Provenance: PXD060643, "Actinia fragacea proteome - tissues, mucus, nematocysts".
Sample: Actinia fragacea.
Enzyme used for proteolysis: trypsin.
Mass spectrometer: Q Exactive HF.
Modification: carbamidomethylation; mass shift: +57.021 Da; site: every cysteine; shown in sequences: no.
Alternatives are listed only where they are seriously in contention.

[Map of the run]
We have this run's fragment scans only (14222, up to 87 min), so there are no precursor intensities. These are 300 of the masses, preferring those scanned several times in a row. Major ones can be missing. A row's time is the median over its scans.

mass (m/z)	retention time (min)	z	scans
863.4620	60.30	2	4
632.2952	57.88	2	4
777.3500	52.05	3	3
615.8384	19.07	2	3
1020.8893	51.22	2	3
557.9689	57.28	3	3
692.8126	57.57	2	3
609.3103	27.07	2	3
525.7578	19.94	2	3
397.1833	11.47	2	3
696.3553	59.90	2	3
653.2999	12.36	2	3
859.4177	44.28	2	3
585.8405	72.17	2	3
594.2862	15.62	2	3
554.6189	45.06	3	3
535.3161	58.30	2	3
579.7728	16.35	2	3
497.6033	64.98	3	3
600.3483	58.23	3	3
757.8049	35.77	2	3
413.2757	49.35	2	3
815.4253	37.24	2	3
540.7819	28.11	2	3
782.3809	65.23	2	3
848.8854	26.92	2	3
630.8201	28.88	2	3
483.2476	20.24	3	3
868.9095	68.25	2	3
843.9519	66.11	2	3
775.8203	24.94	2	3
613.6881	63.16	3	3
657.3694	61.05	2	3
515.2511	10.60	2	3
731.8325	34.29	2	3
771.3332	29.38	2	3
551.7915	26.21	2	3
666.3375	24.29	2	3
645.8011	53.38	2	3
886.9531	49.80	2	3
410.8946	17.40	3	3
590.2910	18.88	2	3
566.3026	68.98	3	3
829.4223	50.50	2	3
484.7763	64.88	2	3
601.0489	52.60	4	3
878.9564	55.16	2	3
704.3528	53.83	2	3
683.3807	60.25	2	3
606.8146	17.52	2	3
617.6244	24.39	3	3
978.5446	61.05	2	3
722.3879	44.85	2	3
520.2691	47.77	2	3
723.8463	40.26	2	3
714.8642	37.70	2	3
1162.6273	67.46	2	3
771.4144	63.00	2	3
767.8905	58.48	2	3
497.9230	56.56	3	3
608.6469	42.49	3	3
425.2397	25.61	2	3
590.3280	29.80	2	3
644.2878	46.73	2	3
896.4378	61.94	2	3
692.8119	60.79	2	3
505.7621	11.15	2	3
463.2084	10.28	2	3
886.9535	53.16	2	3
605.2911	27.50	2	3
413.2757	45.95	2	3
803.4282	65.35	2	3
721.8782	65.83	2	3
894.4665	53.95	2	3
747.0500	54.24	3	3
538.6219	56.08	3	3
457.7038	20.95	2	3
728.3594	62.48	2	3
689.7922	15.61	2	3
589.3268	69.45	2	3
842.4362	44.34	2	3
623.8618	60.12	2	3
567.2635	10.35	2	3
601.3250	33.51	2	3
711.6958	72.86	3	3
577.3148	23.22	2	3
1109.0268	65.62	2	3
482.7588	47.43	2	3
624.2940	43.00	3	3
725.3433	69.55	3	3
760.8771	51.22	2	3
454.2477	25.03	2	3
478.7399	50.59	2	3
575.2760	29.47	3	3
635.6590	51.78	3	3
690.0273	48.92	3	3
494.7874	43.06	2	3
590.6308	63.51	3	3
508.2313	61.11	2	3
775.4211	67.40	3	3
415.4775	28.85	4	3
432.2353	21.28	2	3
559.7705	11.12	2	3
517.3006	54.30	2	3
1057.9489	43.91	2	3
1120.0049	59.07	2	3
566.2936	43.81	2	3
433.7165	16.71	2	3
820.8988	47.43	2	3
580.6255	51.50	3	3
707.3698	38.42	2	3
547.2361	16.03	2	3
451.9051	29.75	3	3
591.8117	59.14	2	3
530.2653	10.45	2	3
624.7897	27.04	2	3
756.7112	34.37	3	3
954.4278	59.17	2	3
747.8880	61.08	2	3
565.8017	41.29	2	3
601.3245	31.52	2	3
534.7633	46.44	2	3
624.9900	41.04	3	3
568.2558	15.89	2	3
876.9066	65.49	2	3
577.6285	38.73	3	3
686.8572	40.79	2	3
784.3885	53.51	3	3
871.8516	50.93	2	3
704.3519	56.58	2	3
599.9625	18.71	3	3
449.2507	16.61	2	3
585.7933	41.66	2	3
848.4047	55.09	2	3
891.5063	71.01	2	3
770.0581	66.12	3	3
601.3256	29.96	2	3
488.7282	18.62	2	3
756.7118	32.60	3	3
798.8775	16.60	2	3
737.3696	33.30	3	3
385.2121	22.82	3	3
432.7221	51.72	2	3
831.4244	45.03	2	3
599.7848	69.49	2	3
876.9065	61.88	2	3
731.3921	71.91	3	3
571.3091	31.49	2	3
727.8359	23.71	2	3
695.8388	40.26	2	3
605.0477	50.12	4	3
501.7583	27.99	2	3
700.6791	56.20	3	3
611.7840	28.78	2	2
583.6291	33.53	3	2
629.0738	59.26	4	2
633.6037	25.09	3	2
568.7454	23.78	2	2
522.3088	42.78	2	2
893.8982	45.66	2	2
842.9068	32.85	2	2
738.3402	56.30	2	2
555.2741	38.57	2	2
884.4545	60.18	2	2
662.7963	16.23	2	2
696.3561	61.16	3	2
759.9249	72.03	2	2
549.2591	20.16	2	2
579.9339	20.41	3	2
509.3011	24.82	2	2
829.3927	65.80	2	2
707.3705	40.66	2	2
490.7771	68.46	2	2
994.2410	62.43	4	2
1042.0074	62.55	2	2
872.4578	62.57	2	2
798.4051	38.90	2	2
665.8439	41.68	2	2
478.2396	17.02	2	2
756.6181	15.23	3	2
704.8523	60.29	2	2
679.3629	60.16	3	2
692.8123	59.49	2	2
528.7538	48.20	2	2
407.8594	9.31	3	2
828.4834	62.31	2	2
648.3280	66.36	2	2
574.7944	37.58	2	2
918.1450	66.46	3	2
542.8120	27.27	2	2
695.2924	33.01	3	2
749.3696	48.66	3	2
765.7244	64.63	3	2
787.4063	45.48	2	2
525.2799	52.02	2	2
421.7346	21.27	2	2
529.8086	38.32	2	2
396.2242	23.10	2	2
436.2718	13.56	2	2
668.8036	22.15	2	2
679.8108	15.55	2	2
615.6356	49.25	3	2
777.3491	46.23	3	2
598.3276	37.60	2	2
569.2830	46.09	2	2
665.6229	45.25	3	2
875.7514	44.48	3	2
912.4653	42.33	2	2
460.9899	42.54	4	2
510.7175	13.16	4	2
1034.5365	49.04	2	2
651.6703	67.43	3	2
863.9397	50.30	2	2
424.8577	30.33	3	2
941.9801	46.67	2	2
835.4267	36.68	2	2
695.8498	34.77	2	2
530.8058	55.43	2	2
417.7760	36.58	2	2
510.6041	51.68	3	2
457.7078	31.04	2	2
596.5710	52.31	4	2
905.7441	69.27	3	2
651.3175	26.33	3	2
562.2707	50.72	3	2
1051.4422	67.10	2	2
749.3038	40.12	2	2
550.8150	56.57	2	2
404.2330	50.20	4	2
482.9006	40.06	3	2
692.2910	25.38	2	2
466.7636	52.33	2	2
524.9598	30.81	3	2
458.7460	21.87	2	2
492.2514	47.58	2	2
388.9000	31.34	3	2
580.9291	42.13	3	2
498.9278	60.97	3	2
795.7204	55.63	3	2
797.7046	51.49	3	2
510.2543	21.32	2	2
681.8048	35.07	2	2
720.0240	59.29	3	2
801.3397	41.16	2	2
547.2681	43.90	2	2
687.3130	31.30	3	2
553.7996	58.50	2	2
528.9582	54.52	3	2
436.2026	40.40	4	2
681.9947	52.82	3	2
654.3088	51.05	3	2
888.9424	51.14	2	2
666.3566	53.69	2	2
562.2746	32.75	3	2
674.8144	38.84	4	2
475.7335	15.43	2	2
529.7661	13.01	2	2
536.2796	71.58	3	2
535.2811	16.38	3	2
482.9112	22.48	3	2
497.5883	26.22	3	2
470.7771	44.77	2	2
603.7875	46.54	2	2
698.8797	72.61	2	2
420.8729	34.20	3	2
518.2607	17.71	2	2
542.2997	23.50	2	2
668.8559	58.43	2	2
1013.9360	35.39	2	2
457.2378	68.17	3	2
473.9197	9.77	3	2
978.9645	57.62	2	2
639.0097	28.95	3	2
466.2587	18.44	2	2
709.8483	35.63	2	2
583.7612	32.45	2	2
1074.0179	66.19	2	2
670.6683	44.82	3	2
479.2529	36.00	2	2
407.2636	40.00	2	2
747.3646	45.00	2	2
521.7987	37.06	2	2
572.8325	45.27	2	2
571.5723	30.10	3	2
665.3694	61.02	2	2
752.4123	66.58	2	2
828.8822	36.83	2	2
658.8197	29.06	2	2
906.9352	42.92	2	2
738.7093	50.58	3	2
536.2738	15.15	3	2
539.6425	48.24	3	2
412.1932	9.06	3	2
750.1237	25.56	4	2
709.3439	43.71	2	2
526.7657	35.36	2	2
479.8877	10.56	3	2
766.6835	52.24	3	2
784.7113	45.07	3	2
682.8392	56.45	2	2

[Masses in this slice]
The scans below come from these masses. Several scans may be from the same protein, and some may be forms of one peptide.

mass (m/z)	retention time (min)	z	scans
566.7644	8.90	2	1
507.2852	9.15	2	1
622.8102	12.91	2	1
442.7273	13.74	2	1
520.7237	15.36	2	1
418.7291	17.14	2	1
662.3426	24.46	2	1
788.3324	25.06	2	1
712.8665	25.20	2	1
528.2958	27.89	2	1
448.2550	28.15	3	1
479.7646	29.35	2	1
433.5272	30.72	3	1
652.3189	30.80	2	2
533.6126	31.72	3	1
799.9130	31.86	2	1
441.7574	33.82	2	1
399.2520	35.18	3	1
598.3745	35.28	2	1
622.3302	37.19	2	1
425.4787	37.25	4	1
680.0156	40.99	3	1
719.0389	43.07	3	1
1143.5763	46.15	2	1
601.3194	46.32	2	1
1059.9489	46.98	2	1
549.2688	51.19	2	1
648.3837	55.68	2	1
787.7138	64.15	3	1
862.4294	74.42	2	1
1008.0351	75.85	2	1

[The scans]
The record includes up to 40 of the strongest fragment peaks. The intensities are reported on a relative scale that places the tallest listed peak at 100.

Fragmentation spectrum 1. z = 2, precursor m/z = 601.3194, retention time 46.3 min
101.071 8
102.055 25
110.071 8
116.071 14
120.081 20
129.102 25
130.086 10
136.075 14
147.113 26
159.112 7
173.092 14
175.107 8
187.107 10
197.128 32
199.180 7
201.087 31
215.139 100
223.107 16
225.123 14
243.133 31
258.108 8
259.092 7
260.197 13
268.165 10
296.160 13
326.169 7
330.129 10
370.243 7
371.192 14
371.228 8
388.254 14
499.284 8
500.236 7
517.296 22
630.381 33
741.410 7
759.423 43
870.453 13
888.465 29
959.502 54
What each peak is: 147.113: y1; 260.197: y2; 388.254: y3; 517.296: y4; 630.381: y5; 759.423: y6; 888.465: y7; 959.502: y8; 243.133: b2; 129.102: y1-H2O; 130.086: y1-NH3; 370.243: y3-H2O; 371.228: y3-NH3; 499.284: y4-H2O; 741.410: y6-H2O; 870.453: y7-H2O; 225.123: b2-H2O; 296.160: b3-H2O; 102.055: a1; 215.139: a2; 173.092: internal AE-CO; 201.087: internal AE; 258.108: internal EQ; 259.092: internal EE; 330.129: internal AEE; 371.192: internal LEQ; 500.236: internal ELEQ; 101.071: imm. Q
Top candidate: ELAEELEQIK
How sure: near certain
Protein: Dynactin subunit 2-B-like (LOC116301145, A0A6P8IH23, Actinia tenebrosa)

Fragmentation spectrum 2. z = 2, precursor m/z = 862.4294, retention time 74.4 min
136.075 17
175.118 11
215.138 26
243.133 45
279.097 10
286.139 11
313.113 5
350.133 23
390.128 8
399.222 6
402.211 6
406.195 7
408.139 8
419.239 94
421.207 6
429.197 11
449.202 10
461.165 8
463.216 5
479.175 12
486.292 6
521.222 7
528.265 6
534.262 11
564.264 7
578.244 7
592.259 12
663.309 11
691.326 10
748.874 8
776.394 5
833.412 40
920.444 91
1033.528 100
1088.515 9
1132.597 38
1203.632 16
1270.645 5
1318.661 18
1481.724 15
What each peak is: 175.118: y1; 419.239: y3; 534.262: y4; 663.309: y5; 776.394: y6; 833.412: y7; 920.444: y8; 1033.528: y9; 1132.597: y10; 1203.632: y11; 1318.661: y12; 1481.724: y13; 243.133: b2; 406.195: b3; 521.222: b4; 592.259: b5; 691.326: b6; 402.211: y3-NH3; 215.138: a2; 564.264: a5; 279.097: internal YD; 286.139: internal DAV; 350.133: internal YDA; 390.128: internal EYD-H2O; 399.222: internal DAVI; 408.139: internal EYD; 449.202: internal YDAV; 479.175: internal EYDA; 136.075: imm. Y
Top candidate: LEYDAVISGIEDPFR
How sure: near certain
Protein: Cytochrome c oxidase subunit 5B, mitochondrial-like (LOC116293576, A0A6P8HW62, Actinia tenebrosa)

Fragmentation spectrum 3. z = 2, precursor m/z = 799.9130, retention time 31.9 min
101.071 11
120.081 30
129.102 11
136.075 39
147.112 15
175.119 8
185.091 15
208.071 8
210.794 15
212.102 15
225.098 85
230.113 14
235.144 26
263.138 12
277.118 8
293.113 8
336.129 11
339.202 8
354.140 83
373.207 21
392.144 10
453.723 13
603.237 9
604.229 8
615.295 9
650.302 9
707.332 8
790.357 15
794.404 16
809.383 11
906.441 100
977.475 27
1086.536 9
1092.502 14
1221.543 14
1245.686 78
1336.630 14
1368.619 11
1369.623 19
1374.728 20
What each peak is: 147.112: y1; 794.404: y7; 1245.686: y11; 1374.728: y12; 225.098: b2; 354.140: b3; 129.102: y1-H2O; 336.129: b3-H2O; 339.202: internal PLQ; 101.071: imm. Q
Top candidate: SHEPLQITCTSVVK
How sure: very likely
Protein: FERM, ARHGEF and pleckstrin domain-containing protein 1-like (LOC116291639, A0A6P8HFU6, Actinia tenebrosa)

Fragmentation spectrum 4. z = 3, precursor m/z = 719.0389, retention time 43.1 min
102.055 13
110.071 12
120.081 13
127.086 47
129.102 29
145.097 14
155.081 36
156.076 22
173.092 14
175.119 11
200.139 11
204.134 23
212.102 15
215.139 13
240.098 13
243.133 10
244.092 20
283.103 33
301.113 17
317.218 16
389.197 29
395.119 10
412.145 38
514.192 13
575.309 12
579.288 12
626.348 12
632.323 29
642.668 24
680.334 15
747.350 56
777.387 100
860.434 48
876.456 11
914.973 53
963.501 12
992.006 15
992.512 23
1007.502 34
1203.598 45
What each peak is: 175.119: y1; 579.288: y5; 680.334: y6; 777.387: y7; 389.197: y7²⁺; 876.456: y8; 1203.598: y11; 914.973: y17²⁺; 963.501: y18²⁺; 642.668: y18³⁺; 992.006: y19²⁺; 173.092: b2; 155.081: b2-H2O; 212.102: b3-H2O; 145.097: a2; 215.139: internal TL; 243.133: internal LE; 626.348: internal PGTLEK; 102.055: imm. E; 120.081: imm. F; 992.512: y19²⁺ M+1
Top candidate: ATGPPGTLEKPTEVPTAFGER
How sure: very likely
Protein: Cytochrome c oxidase subunit 5B, mitochondrial-like (LOC116293576, A0A6P8HW62, Actinia tenebrosa)

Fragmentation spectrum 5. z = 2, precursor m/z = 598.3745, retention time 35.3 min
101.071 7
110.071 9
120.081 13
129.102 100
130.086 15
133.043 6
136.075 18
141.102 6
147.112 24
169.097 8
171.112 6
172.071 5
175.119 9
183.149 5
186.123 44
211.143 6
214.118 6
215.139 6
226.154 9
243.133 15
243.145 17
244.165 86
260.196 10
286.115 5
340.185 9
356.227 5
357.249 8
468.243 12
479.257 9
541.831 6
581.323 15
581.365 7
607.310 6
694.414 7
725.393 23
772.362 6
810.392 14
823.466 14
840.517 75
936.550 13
What each peak is: 147.112: y1; 260.196: y2; 840.517: y7; 541.831: y10²⁺; 171.112: b2; 356.227: b4; 823.466: b8; 936.550: b9; 129.102: y1-H2O; 130.086: y1-NH3; 243.145: internal GGK; 340.185: internal PLE; 468.243: internal PLEQ; 694.414: internal PLEQLI; 101.071: imm. Q
Top candidate: LGGKPLEQLIK
How sure: near certain
Protein: Endothelin-converting enzyme homolog isoform X1 (LOC116305239, A0A6P8IYD3, Actinia tenebrosa)

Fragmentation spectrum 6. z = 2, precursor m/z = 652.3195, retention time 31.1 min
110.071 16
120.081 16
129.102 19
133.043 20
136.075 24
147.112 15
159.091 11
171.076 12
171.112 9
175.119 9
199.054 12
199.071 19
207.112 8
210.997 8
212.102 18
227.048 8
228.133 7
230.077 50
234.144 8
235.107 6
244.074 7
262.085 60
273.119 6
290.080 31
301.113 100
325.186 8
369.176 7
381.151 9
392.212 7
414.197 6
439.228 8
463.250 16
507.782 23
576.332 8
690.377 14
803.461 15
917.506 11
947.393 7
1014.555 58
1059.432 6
What each peak is: 147.112: y1; 234.144: y2; 392.212: y4; 463.250: y5; 576.332: y6; 690.377: y7; 803.461: y8; 917.506: y9; 1014.555: y10; 507.782: y10²⁺; 290.080: b2; 129.102: y1-H2O; 133.043: a1; 262.085: a2; 212.102: internal PN; 228.133: internal NL; 325.186: internal PNL; 439.228: internal PNLN
Top candidate: CEPNLNLASASK
How sure: near certain
Protein: Integrin alpha-6-like isoform X1 (LOC116297962, A0A6P8IBG7, Actinia tenebrosa)

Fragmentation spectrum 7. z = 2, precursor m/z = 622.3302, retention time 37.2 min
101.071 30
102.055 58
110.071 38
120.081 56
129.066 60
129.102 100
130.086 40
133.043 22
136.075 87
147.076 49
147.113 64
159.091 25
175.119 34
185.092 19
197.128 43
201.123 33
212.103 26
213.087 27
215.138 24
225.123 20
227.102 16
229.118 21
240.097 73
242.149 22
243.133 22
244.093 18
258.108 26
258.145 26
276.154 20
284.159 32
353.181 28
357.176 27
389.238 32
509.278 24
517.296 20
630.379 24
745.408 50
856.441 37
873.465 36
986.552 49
What each peak is: 147.113: y1; 276.154: y2; 389.238: y3; 517.296: y4; 630.379: y5; 745.408: y6; 873.465: y7; 986.552: y8; 258.108: b2; 129.102: y1-H2O; 130.086: y1-NH3; 258.145: y2-H2O; 856.441: y7-NH3; 240.097: b2-H2O; 353.181: b3-H2O; 102.055: a1; 201.123: internal DL-CO; 215.138: internal LE-CO; 225.123: internal LE-H2O; 229.118: internal DL; 242.149: internal QL; 243.133: internal LE; 244.093: internal QD; 357.176: internal LQD; 101.071: imm. Q
Top candidate: EQLQDLQLEK
How sure: near certain
Protein: Dynactin subunit 2-B-like (LOC116301145, A0A6P8IH23, Actinia tenebrosa)

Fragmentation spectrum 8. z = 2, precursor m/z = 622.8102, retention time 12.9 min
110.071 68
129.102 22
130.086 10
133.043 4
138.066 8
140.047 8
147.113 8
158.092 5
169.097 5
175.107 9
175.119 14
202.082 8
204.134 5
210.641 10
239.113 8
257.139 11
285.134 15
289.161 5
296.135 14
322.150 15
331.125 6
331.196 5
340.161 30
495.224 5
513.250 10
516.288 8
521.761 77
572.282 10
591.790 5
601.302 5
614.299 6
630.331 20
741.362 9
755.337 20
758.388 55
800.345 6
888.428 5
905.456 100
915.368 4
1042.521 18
What each peak is: 175.119: y1; 289.161: y2; 516.288: y4; 630.331: y5; 758.388: y6; 905.456: y7; 1042.521: y8; 521.761: y8²⁺; 572.282: y9²⁺; 340.161: b3; 158.092: y1-NH3; 741.362: y6-NH3; 888.428: y7-NH3; 513.250: y8-NH3²⁺; 322.150: b3-H2O; 175.107: a2; 614.299: precursor-NH3²⁺; 239.113: internal TH; 257.139: internal HF-CO; 285.134: internal HF; 110.071: imm. H
Top candidate: TTHFQNNLNR
How sure: near certain
Protein: Endothelin-converting enzyme homolog isoform X1 (LOC116305239, A0A6P8IYD3, Actinia tenebrosa)

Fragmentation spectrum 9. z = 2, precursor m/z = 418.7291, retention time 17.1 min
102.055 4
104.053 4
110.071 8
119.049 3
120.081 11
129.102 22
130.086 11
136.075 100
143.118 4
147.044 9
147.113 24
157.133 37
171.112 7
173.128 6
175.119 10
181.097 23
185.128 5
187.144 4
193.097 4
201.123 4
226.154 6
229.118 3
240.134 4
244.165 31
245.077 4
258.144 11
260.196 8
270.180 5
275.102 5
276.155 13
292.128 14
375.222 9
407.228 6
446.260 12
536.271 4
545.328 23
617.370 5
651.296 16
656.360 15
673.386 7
What each peak is: 147.113: y1; 276.155: y2; 375.222: y3; 446.260: y4; 545.328: y5; 673.386: y6; 292.128: b2; 129.102: y1-H2O; 130.086: y1-NH3; 258.144: y2-H2O; 656.360: y6-NH3; 275.102: b2-NH3; 143.118: internal VA-CO; 171.112: internal VA; 201.123: internal VE-CO; 229.118: internal VE; 270.180: internal VAV; 102.055: imm. E; 136.075: imm. Y
Top candidate: YQVAVEK
How sure: near certain
Protein: Deleted in malignant brain tumors 1 protein-like isoform X1 (LOC116300431, A0A6P8IAJ2, Actinia tenebrosa)

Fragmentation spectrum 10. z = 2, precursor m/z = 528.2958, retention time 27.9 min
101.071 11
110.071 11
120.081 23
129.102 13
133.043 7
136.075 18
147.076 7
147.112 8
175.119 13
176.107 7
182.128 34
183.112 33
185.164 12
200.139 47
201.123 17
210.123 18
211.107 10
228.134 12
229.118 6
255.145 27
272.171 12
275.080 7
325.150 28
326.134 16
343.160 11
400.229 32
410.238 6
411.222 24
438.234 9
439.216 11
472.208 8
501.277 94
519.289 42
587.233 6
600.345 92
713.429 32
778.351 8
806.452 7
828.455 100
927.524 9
What each peak is: 175.119: y1; 272.171: y2; 400.229: y4; 501.277: y5; 600.345: y6; 713.429: y7; 828.455: y8; 927.524: y9; 228.134: b2; 343.160: b3; 255.145: y2-NH3; 210.123: b2-H2O; 211.107: b2-NH3; 325.150: b3-H2O; 326.134: b3-NH3; 438.234: b4-H2O; 439.216: b4-NH3; 101.071: a1; 200.139: a2; 519.289: precursor-H2O²⁺; 183.112: internal VT-H2O; 201.123: internal VT; 229.118: internal DI
Top candidate: QVDIVTGAPR
How sure: near certain
Protein: Integrin alpha-6-like isoform X1 (LOC116297962, A0A6P8IBG7, Actinia tenebrosa)

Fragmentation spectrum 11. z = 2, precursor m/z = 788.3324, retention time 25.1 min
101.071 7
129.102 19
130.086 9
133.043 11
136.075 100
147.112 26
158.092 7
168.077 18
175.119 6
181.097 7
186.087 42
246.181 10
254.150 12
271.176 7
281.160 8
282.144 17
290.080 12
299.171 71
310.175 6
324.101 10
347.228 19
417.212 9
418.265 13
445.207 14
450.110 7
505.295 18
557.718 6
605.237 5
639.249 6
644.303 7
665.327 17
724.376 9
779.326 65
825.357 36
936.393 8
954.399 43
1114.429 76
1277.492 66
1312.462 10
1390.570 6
What each peak is: no ion series assigned
Top candidate: no peptide assigned

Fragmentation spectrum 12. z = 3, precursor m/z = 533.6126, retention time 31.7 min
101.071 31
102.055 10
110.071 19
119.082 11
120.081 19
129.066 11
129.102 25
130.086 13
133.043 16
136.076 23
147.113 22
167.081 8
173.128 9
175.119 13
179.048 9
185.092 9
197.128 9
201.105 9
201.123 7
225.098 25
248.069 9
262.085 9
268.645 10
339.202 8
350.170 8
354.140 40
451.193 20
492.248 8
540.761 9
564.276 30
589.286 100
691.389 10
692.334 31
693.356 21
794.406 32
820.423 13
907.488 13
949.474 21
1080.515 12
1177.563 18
Same neutral mass as scan 3, in a different charge state and at about the same time. The peaks in common include scan 3's b2, b3, y1 and y7.
What each peak is: 147.113: y1; 173.128: y3²⁺; 693.356: y6; 794.406: y7; 907.488: y8; 225.098: b2; 354.140: b3; 451.193: b4; 564.276: b5; 692.334: b6; 129.102: y1-H2O; 130.086: y1-NH3; 339.202: internal PLQ; 101.071: imm. Q; 102.055: imm. E; 110.071: imm. H; 133.043: imm. C(cam)
Top candidate: SHEPLQITCTSVVK
How sure: near certain
Protein: FERM, ARHGEF and pleckstrin domain-containing protein 1-like (LOC116291639, A0A6P8HFU6, Actinia tenebrosa)

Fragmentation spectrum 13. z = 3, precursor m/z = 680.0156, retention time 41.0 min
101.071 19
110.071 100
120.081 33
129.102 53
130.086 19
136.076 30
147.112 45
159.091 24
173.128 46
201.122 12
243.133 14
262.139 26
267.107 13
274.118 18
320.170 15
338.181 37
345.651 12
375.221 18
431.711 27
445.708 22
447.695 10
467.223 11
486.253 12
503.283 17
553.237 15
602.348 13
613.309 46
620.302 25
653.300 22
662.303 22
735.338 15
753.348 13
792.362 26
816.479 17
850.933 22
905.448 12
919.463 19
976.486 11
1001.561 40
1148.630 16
What each peak is: 147.112: y1; 262.139: y2; 375.221: y3; 503.283: y4; 602.348: y5; 816.479: y7; 1001.561: y9; 1148.630: y10; 850.933: y15²⁺; 919.463: y16²⁺; 613.309: y16³⁺; 201.122: b2; 338.181: b3; 467.223: b4; 753.348: b7; 445.708: b8²⁺; 662.303: b12²⁺; 129.102: y1-H2O; 130.086: y1-NH3; 486.253: y4-NH3; 320.170: b3-H2O; 735.338: b7-H2O; 653.300: b12-H2O²⁺; 173.128: a2; 267.107: internal HE; 101.071: imm. Q; 110.071: imm. H; 120.081: imm. F
Top candidate: SLHEQASHFGQTLVQLDK
How sure: near certain
Protein: Dynactin subunit 2-B-like (LOC116301145, A0A6P8IH23, Actinia tenebrosa)

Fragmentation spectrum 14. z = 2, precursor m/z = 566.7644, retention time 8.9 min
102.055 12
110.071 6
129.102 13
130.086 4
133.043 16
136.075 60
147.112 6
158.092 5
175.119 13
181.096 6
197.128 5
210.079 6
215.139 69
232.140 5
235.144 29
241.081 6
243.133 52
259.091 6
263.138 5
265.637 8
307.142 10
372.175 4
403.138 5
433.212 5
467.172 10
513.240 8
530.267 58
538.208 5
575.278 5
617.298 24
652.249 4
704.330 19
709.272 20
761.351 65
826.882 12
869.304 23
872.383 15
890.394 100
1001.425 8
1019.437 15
What each peak is: 175.119: y1; 232.140: y2; 433.212: y4; 530.267: y5; 265.637: y5²⁺; 617.298: y6; 704.330: y7; 761.351: y8; 890.394: y9; 1019.437: y10; 243.133: b2; 372.175: b3; 158.092: y1-NH3; 513.240: y5-NH3; 872.383: y9-H2O; 1001.425: y10-H2O; 215.139: a2; 241.081: internal EE-H2O; 259.091: internal EE; 102.055: imm. E
Top candidate: LEEGSSPNSGR
How sure: near certain
Protein: a variant or close relative of Deleted in malignant brain tumors 1 protein-like isoform X1 (LOC116300431, A0A6P8IAJ2, Actinia tenebrosa)

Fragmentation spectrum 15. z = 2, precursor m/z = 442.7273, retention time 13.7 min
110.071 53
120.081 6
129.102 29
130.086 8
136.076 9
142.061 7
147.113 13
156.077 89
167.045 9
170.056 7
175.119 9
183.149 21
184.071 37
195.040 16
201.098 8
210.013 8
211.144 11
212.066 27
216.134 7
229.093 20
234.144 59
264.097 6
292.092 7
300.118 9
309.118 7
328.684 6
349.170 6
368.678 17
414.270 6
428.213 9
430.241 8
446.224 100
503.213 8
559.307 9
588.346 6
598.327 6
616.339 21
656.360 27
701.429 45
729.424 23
What each peak is: 147.113: y1; 234.144: y2; 349.170: y3; 446.224: y4; 559.307: y5; 656.360: y6; 328.684: y6²⁺; 229.093: b2; 129.102: y1-H2O; 130.086: y1-NH3; 216.134: y2-H2O; 428.213: y4-H2O; 212.066: b2-NH3; 309.118: b3-NH3; 201.098: a2; 300.118: internal PDS
Top candidate: NNPIPDSK
How sure: near certain
Protein: Endothelin-converting enzyme homolog isoform X1 (LOC116305239, A0A6P8IYD3, Actinia tenebrosa)

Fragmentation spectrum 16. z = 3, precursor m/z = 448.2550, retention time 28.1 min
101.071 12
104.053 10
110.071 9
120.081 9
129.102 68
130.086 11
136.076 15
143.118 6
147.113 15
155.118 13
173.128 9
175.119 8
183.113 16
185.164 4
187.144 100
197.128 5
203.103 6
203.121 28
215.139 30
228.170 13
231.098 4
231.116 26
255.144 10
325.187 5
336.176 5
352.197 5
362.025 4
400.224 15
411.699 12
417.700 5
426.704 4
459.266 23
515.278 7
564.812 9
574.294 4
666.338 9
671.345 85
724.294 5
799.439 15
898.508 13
What each peak is: 175.119: y1; 459.266: y4; 574.294: y5; 671.345: y6; 336.176: y6²⁺; 799.439: y7; 400.224: y7²⁺; 898.508: y8; 515.278: y9²⁺; 564.812: y10²⁺; 215.139: b2; 197.128: b2-H2O; 187.144: a2; 203.121: internal VM-CO; 228.170: internal VK; 231.116: internal VM; 101.071: imm. Q; 104.053: imm. M
Top candidate: TLVMVKPDGVQR
How sure: near certain
Protein: Nucleoside diphosphate kinase (LOC116296968, A0A6P8I8H1, Actinia tenebrosa)

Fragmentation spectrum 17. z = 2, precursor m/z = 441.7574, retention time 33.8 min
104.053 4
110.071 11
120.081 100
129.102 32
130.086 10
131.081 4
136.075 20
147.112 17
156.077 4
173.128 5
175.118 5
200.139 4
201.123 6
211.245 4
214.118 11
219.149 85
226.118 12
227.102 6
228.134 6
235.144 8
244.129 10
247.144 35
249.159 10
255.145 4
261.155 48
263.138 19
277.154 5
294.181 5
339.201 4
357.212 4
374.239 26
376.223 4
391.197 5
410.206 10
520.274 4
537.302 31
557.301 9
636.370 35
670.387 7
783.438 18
What each peak is: 147.112: y1; 261.155: y2; 374.239: y3; 537.302: y4; 636.370: y5; 783.438: y6; 247.144: b2; 129.102: y1-H2O; 130.086: y1-NH3; 244.129: y2-NH3; 357.212: y3-NH3; 520.274: y4-NH3; 219.149: a2; 200.139: internal IN-CO; 228.134: internal IN; 235.144: internal VY-CO; 249.159: internal YI-CO; 263.138: internal VY; 277.154: internal YI; 376.223: internal VYI; 391.197: internal YIN; 410.206: internal FVY; 120.081: imm. F; 136.075: imm. Y
Top candidate: VFVYINK
How sure: near certain
Protein: Integrin alpha-6-like isoform X1 (LOC116297962, A0A6P8IBG7, Actinia tenebrosa)

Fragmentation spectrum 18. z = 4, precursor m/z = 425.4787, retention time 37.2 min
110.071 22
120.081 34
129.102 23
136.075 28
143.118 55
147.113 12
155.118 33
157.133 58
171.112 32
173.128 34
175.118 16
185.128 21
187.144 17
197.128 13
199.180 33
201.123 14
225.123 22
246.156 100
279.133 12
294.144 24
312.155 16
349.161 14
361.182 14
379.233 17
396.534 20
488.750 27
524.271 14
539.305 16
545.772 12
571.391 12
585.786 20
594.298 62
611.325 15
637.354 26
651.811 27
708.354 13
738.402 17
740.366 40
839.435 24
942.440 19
What each peak is: 175.118: y1; 246.156: y2; 361.182: y3; 611.325: y5; 740.366: y6; 839.435: y7; 488.750: y8²⁺; 545.772: y9²⁺; 594.298: y10²⁺; 396.534: y10³⁺; 651.811: y11²⁺; 708.354: y12²⁺; 171.112: b2; 585.786: y10-NH3²⁺; 143.118: a2; 157.133: internal AL-CO; 185.128: internal AL; 349.161: internal PNH; 110.071: imm. H
Top candidate: VALLDPNHVEHIDAR
How sure: near certain
Protein: Dynactin subunit 2-B-like (LOC116301145, A0A6P8IH23, Actinia tenebrosa)

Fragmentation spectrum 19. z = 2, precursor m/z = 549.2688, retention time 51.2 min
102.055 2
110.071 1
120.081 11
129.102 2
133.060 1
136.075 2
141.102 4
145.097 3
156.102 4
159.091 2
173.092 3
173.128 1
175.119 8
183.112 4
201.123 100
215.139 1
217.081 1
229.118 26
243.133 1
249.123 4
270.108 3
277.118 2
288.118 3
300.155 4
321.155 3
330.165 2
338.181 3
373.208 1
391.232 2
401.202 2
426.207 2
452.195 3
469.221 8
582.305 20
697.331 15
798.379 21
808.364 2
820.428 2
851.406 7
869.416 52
What each peak is: 175.119: y1; 338.181: y2; 469.221: y3; 582.305: y4; 697.331: y5; 798.379: y6; 869.416: y7; 229.118: b2; 300.155: b3; 401.202: b4; 321.155: y2-NH3; 452.195: y3-NH3; 851.406: y7-H2O; 426.207: y7-H2O²⁺; 201.123: a2; 373.208: a4; 145.097: internal AT-CO; 173.092: internal AT; 217.081: internal TD; 270.108: internal ATD-H2O; 288.118: internal ATD; 330.165: internal TDI; 136.075: imm. Y
Top candidate: DIATDIMYR
How sure: near certain
Protein: Uncharacterized protein LOC116290550 (LOC116290550, A0A6P8HLB7, Actinia tenebrosa)

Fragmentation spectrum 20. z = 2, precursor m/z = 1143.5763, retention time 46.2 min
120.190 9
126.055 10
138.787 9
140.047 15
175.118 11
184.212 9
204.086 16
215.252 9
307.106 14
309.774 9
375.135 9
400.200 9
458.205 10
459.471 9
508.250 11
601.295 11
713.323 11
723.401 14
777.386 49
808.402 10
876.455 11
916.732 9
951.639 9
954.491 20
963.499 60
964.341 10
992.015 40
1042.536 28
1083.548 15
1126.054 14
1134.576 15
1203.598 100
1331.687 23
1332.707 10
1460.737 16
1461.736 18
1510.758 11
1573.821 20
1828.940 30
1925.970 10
Compared with scan 4, the neutral mass is about 131.04 Da heavier. The peaks in common include scan 4's y1, y7, y8 and y11.
What each peak is: 175.118: y1; 508.250: y4; 777.386: y7; 876.455: y8; 1203.598: y11; 1331.687: y12; 1460.737: y13; 1573.821: y14; 1828.940: y17; 1042.536: y20²⁺; 458.205: b5; 713.323: b8; 1083.548: b11; 1925.970: b19; 808.402: b9-H2O; 1134.576: precursor-H2O²⁺; 1461.736: y13 M+1
Top candidate: MATGPPGTLEKPTEVPTAFGER
How sure: near certain
Protein: Cytochrome c oxidase subunit 5B, mitochondrial-like (LOC116293576, A0A6P8HW62, Actinia tenebrosa)

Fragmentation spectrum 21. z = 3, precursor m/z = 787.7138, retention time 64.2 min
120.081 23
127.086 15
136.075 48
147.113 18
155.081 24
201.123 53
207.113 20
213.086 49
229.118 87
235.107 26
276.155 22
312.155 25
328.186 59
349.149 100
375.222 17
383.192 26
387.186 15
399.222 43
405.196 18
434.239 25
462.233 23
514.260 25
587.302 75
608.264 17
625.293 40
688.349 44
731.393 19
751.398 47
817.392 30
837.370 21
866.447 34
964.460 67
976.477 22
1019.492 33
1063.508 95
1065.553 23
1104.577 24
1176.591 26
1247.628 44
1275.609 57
What each peak is: 147.113: y1; 276.155: y2; 375.222: y3; 587.302: y5; 688.349: y6; 817.392: y7; 964.460: y8; 1275.609: y11; 235.107: b2; 349.149: b3; 462.233: b4; 207.113: a2; 434.239: a4; 312.155: internal PDV; 383.192: internal PGID; 625.293: internal PGIDNQ; 120.081: imm. F; 136.075: imm. Y
Top candidate: YANLPGIDNQPDVFETPDVEK
How sure: near certain
Protein: Dynactin subunit 2-B-like (LOC116301145, A0A6P8IH23, Actinia tenebrosa)

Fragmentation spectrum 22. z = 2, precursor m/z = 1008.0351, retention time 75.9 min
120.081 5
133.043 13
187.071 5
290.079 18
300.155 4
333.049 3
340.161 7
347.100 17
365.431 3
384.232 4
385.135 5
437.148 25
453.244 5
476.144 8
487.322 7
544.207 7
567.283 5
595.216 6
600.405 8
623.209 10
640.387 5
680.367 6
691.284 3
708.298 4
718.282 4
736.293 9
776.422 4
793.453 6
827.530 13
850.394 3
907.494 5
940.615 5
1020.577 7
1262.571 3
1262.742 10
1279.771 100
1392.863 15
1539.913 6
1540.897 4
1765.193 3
What each peak is: 487.322: y4; 600.405: y5; 827.530: y7; 940.615: y8; 1279.771: y11; 640.387: y11²⁺; 1392.863: y12; 1539.913: y13; 187.071: b2; 347.100: b3; 476.144: b4; 623.209: b5; 736.293: b6; 1262.742: y11-NH3; 718.282: b6-H2O; 595.216: a5; 708.298: a6; 290.079: internal EC; 340.161: internal PNQ; 437.148: internal CEF; 453.244: internal LPNQ; 567.283: internal PNQIN; 680.367: internal PNQINL; 120.081: imm. F; 133.043: imm. C(cam)
Top candidate: GECEFLPNQINLLNLLK
How sure: near certain
Protein: Integrin alpha-6-like isoform X1 (LOC116297962, A0A6P8IBG7, Actinia tenebrosa)

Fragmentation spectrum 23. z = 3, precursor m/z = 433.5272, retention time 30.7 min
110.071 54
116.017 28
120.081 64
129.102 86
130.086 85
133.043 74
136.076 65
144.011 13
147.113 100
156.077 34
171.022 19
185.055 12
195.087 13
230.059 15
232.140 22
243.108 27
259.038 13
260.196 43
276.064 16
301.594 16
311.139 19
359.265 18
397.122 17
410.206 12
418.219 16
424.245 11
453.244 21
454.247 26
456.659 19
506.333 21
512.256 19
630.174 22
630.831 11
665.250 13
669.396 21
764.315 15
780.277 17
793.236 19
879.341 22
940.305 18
What each peak is: 147.113: y1; 260.196: y2; 359.265: y3; 506.333: y4; 669.396: y5; 512.256: y8²⁺; 276.064: b2; 630.174: b5; 793.236: b6; 397.122: b6²⁺; 940.305: b7; 129.102: y1-H2O; 130.086: y1-NH3; 133.043: a1; 195.087: internal GH; 311.139: internal YF; 410.206: internal YFV; 110.071: imm. H; 120.081: imm. F; 136.076: imm. Y
Top candidate: CDCGHYFVIK
How sure: near certain
Protein: Cytochrome c oxidase subunit 5B, mitochondrial-like (LOC116293576, A0A6P8HW62, Actinia tenebrosa)

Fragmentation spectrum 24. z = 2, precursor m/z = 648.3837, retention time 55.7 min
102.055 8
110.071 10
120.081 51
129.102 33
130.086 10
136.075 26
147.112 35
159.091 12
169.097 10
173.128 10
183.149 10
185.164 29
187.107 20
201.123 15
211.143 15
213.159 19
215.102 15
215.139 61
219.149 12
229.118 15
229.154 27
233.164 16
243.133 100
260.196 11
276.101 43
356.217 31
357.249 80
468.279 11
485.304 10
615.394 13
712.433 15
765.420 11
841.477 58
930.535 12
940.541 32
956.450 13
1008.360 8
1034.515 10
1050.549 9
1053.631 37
What each peak is: 147.112: y1; 260.196: y2; 357.249: y3; 485.304: y4; 712.433: y6; 841.477: y7; 940.541: y8; 1053.631: y9; 243.133: b2; 356.217: b3; 129.102: y1-H2O; 130.086: y1-NH3; 468.279: y4-NH3; 215.139: a2; 183.149: internal PL-CO; 185.164: internal LV-CO; 201.123: internal VE-CO; 211.143: internal PL; 213.159: internal LV; 229.118: internal VE; 102.055: imm. E
Top candidate: LELVENLQPLK
How sure: near certain
Protein: Uncharacterized protein LOC116298219 isoform X1 (LOC116298219, A0A6P8IAZ5, Actinia tenebrosa)

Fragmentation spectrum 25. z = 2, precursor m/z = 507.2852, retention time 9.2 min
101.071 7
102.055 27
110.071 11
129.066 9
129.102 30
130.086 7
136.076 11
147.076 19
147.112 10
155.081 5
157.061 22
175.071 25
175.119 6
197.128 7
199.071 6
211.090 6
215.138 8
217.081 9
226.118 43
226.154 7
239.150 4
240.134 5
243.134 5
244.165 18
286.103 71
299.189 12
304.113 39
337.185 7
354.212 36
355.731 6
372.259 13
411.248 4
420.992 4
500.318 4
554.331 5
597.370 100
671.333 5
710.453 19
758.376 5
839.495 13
What each peak is: 147.112: y1; 244.165: y2; 372.259: y3; 500.318: y4; 597.370: y5; 299.189: y5²⁺; 710.453: y6; 355.731: y6²⁺; 839.495: y7; 175.071: b2; 304.113: b3; 129.102: y1-H2O; 130.086: y1-NH3; 226.154: y2-H2O; 411.248: y7-H2O²⁺; 157.061: b2-H2O; 286.103: b3-H2O; 147.076: a2; 199.071: internal SE-H2O; 215.138: internal EL-CO; 217.081: internal SE; 226.118: internal PQ; 243.134: internal EL; 354.212: internal PQK; 101.071: imm. Q; 102.055: imm. E
Top candidate: SSELPQKPK
How sure: near certain
Protein: Integrin alpha-6-like isoform X1 (LOC116297962, A0A6P8IBG7, Actinia tenebrosa)

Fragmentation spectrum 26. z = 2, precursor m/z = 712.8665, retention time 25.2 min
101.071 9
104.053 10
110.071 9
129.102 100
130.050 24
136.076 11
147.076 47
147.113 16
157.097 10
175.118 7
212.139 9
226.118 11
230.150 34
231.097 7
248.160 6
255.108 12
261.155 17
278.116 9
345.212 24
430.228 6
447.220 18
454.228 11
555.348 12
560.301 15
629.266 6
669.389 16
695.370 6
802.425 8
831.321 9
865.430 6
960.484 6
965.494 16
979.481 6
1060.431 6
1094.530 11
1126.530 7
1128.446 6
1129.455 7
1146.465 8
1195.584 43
What each peak is: 147.113: y1; 261.155: y2; 447.220: y4; 560.301: y5; 802.425: y7; 965.494: y8; 1094.530: y9; 1195.584: y10; 230.150: b2; 865.430: b7; 129.102: y1-H2O; 212.139: b2-H2O; 136.076: imm. Y
Top candidate: TKTEYEILGENK
How sure: near certain
Protein: Dynactin subunit 2-B-like (LOC116301145, A0A6P8IH23, Actinia tenebrosa)

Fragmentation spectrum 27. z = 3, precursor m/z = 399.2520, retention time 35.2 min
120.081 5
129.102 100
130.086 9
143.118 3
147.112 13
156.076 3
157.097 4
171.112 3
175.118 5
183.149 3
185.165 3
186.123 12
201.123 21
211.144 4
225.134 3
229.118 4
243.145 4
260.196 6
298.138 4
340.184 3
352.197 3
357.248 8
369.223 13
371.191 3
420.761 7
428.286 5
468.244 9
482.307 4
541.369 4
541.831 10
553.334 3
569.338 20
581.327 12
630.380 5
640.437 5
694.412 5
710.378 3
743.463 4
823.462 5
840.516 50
Same neutral mass as scan 5, at another charge and at about the same time. Recurring here: that scan's b2, b8, y1, y2, y7 and y10²⁺.
What each peak is: 147.112: y1; 260.196: y2; 630.380: y5; 743.463: y6; 840.516: y7; 420.761: y7²⁺; 541.831: y10²⁺; 171.112: b2; 823.462: b8; 129.102: y1-H2O; 130.086: y1-NH3; 143.118: a2; 243.145: internal GGK; 340.184: internal PLE; 371.191: internal LEQ; 468.244: internal PLEQ; 581.327: internal PLEQL; 694.412: internal PLEQLI
Top candidate: LGGKPLEQLIK
How sure: near certain
Protein: Endothelin-converting enzyme homolog isoform X1 (LOC116305239, A0A6P8IYD3, Actinia tenebrosa)

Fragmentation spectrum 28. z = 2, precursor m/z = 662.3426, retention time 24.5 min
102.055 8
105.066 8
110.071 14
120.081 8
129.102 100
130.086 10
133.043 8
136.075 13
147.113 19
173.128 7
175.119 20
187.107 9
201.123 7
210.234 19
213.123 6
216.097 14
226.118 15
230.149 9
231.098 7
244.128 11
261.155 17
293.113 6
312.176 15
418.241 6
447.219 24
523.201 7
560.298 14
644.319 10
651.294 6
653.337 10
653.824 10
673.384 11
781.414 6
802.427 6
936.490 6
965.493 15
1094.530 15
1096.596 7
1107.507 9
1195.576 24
Against scan 26, this peptide measures about 101.05 Da lighter. Shared peaks include scan 26's y1, y2, y4, y5, y7, y8, y9 and y10.
What each peak is: 147.113: y1; 261.155: y2; 447.219: y4; 560.298: y5; 673.384: y6; 802.427: y7; 965.493: y8; 1094.530: y9; 1195.576: y10; 230.149: b2; 651.294: b5; 129.102: y1-H2O; 130.086: y1-NH3; 244.128: y2-NH3; 213.123: b2-NH3; 653.337: precursor-H2O²⁺; 653.824: precursor-NH3²⁺; 231.098: internal TE; 293.113: internal EY; 523.201: internal TEYE; 102.055: imm. E; 136.075: imm. Y
Top candidate: KTEYEILGENK
How sure: near certain
Protein: Dynactin subunit 2-B-like (LOC116301145, A0A6P8IH23, Actinia tenebrosa)

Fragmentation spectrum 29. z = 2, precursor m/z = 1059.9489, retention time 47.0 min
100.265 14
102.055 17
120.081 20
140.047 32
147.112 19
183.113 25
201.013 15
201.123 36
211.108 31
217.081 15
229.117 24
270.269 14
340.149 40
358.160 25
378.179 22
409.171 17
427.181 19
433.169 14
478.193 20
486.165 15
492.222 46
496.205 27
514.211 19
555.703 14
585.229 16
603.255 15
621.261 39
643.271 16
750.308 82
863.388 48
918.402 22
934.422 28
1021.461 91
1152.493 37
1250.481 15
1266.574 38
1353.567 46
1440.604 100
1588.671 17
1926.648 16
What each peak is: 147.112: y1; 378.179: y3; 492.222: y4; 621.261: y5; 750.308: y6; 863.388: y7; 934.422: y8; 1021.461: y9; 1152.493: y10; 1353.567: y12; 1440.604: y13; 229.117: b2; 358.160: b3; 603.255: y5-H2O; 211.108: b2-H2O; 340.149: b3-H2O; 427.181: b4-H2O; 514.211: b5-H2O; 102.055: a1; 201.123: a2; 217.081: internal ES; 409.171: internal SSFS; 120.081: imm. F
Top candidate: EVESSFSSNMSAIEENCAK
How sure: near certain
Protein: Dynactin subunit 2-B-like (LOC116301145, A0A6P8IH23, Actinia tenebrosa)

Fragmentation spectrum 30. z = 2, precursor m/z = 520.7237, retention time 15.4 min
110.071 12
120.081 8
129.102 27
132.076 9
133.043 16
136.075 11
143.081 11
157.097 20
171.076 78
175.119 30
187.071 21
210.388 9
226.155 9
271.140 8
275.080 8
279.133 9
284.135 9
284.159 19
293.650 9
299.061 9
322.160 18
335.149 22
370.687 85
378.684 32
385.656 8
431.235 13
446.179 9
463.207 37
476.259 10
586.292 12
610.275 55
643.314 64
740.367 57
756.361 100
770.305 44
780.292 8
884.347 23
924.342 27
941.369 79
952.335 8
What each peak is: 175.119: y1; 335.149: y2; 463.207: y3; 610.275: y4; 770.305: y5; 385.656: y5²⁺; 884.347: y6; 941.369: y7; 157.097: b2; 271.140: b3; 446.179: y3-NH3; 924.342: y7-NH3; 129.102: a2; 120.081: imm. F; 133.043: imm. C(cam)
Top candidate: VGNCFQCR
How sure: near certain
Protein: Uncharacterized protein LOC116291892 isoform X2 (LOC116291892, A0A6P8HJE1, Actinia tenebrosa)

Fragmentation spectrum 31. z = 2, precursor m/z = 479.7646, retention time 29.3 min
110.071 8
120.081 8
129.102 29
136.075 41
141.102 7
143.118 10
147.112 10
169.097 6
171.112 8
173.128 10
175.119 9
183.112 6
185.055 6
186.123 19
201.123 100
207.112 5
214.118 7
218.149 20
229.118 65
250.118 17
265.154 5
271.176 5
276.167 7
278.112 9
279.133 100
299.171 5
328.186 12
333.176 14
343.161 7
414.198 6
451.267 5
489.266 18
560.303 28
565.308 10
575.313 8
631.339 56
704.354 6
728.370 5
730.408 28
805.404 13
What each peak is: 147.112: y1; 218.149: y2; 333.176: y3; 489.266: y5; 560.303: y6; 631.339: y7; 730.408: y8; 229.118: b2; 328.186: b3; 129.102: y1-H2O; 201.123: a2; 143.118: internal VA-CO; 171.112: internal VA; 299.171: internal VAAG; 343.161: internal AGVD
Top candidate: DLVAAGVDAK
How sure: near certain
Protein: Uncharacterized protein LOC116290550 (LOC116290550, A0A6P8HLB7, Actinia tenebrosa)

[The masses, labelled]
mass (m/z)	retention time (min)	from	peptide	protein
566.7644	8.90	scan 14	LEEGSSPNSGR	a variant or close relative of Deleted in malignant brain tumors 1 protein-like isoform X1 (A0A6P8IAJ2)
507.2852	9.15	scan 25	SSELPQKPK	Integrin alpha-6-like isoform X1 (A0A6P8IBG7)
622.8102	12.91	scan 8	TTHFQNNLNR	Endothelin-converting enzyme homolog isoform X1 (A0A6P8IYD3)
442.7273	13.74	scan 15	NNPIPDSK	Endothelin-converting enzyme homolog isoform X1 (A0A6P8IYD3)
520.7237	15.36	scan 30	VGNCFQCR	Uncharacterized protein LOC116291892 isoform X2 (A0A6P8HJE1)
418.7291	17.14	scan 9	YQVAVEK	Deleted in malignant brain tumors 1 protein-like isoform X1 (A0A6P8IAJ2)
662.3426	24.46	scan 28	KTEYEILGENK	Dynactin subunit 2-B-like (A0A6P8IH23)
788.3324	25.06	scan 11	no label	-
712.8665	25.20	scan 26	TKTEYEILGENK	Dynactin subunit 2-B-like (A0A6P8IH23)
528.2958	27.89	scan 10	QVDIVTGAPR	Integrin alpha-6-like isoform X1 (A0A6P8IBG7)
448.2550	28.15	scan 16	TLVMVKPDGVQR	Nucleoside diphosphate kinase (A0A6P8I8H1)
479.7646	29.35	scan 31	DLVAAGVDAK	Uncharacterized protein LOC116290550 (A0A6P8HLB7)
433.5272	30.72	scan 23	CDCGHYFVIK	Cytochrome c oxidase subunit 5B, mitochondrial-like (A0A6P8HW62)
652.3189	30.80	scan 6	CEPNLNLASASK	Integrin alpha-6-like isoform X1 (A0A6P8IBG7)
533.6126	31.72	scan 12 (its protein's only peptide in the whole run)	SHEPLQITCTSVVK	FERM, ARHGEF and pleckstrin domain-containing protein 1-like (A0A6P8HFU6) (rests on one peptide)
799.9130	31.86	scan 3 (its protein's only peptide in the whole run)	SHEPLQITCTSVVK	FERM, ARHGEF and pleckstrin domain-containing protein 1-like (A0A6P8HFU6) (rests on one peptide)
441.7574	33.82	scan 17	VFVYINK	Integrin alpha-6-like isoform X1 (A0A6P8IBG7)
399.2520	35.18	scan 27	LGGKPLEQLIK	Endothelin-converting enzyme homolog isoform X1 (A0A6P8IYD3)
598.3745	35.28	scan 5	LGGKPLEQLIK	Endothelin-converting enzyme homolog isoform X1 (A0A6P8IYD3)
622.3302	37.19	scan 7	EQLQDLQLEK	Dynactin subunit 2-B-like (A0A6P8IH23)
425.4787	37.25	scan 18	VALLDPNHVEHIDAR	Dynactin subunit 2-B-like (A0A6P8IH23)
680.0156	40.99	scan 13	SLHEQASHFGQTLVQLDK	Dynactin subunit 2-B-like (A0A6P8IH23)
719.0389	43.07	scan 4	ATGPPGTLEKPTEVPTAFGER	Cytochrome c oxidase subunit 5B, mitochondrial-like (A0A6P8HW62)
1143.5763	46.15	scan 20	MATGPPGTLEKPTEVPTAFGER	Cytochrome c oxidase subunit 5B, mitochondrial-like (A0A6P8HW62)
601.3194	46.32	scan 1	ELAEELEQIK	Dynactin subunit 2-B-like (A0A6P8IH23)
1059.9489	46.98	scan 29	EVESSFSSNMSAIEENCAK	Dynactin subunit 2-B-like (A0A6P8IH23)
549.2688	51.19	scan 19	DIATDIMYR	Uncharacterized protein LOC116290550 (A0A6P8HLB7)
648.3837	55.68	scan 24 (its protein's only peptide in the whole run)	LELVENLQPLK	Uncharacterized protein LOC116298219 isoform X1 (A0A6P8IAZ5) (rests on one peptide)
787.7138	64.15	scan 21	YANLPGIDNQPDVFETPDVEK	Dynactin subunit 2-B-like (A0A6P8IH23)
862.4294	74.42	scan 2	LEYDAVISGIEDPFR	Cytochrome c oxidase subunit 5B, mitochondrial-like (A0A6P8HW62)
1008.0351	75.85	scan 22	GECEFLPNQINLLNLLK	Integrin alpha-6-like isoform X1 (A0A6P8IBG7)

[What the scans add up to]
- Scans 1, 7, 13, 18, 21, 26, 28 and 29: 8 peptides of Dynactin subunit 2-B-like (LOC116301145, A0A6P8IH23, Actinia tenebrosa). These scans cover residues 7-27, 84-95, 113-122, 148-157, 267-281, 337-354 and 372-390 of its 405 residues.
- Scans 2, 4, 20 and 23: 4 peptides of Cytochrome c oxidase subunit 5B, mitochondrial-like (LOC116293576, A0A6P8HW62, Actinia tenebrosa). These scans cover residues 57-71, 74-95 and 121-130 of its 139 residues.
- Scans 5, 8, 15 and 27: 3 peptides of Endothelin-converting enzyme homolog isoform X1 (LOC116305239, A0A6P8IYD3, Actinia tenebrosa). These scans cover residues 145-152, 207-217 and 545-554 of its 788 residues.
- Scans 6, 10, 17, 22 and 25: 5 peptides of Integrin alpha-6-like isoform X1 (LOC116297962, A0A6P8IBG7, Actinia tenebrosa). These scans cover residues 280-289, 365-371, 444-452, 663-674 and 888-904 of its 1100 residues.
- Scans 9 and 14: 2 peptides of Deleted in malignant brain tumors 1 protein-like isoform X1 (LOC116300431, A0A6P8IAJ2, Actinia tenebrosa) or of its close relatives.
- Scans 19 and 31: 2 peptides of Uncharacterized protein LOC116290550 (LOC116290550, A0A6P8HLB7, Actinia tenebrosa). These scans cover residues 12-21 and 94-102 of its 171 residues.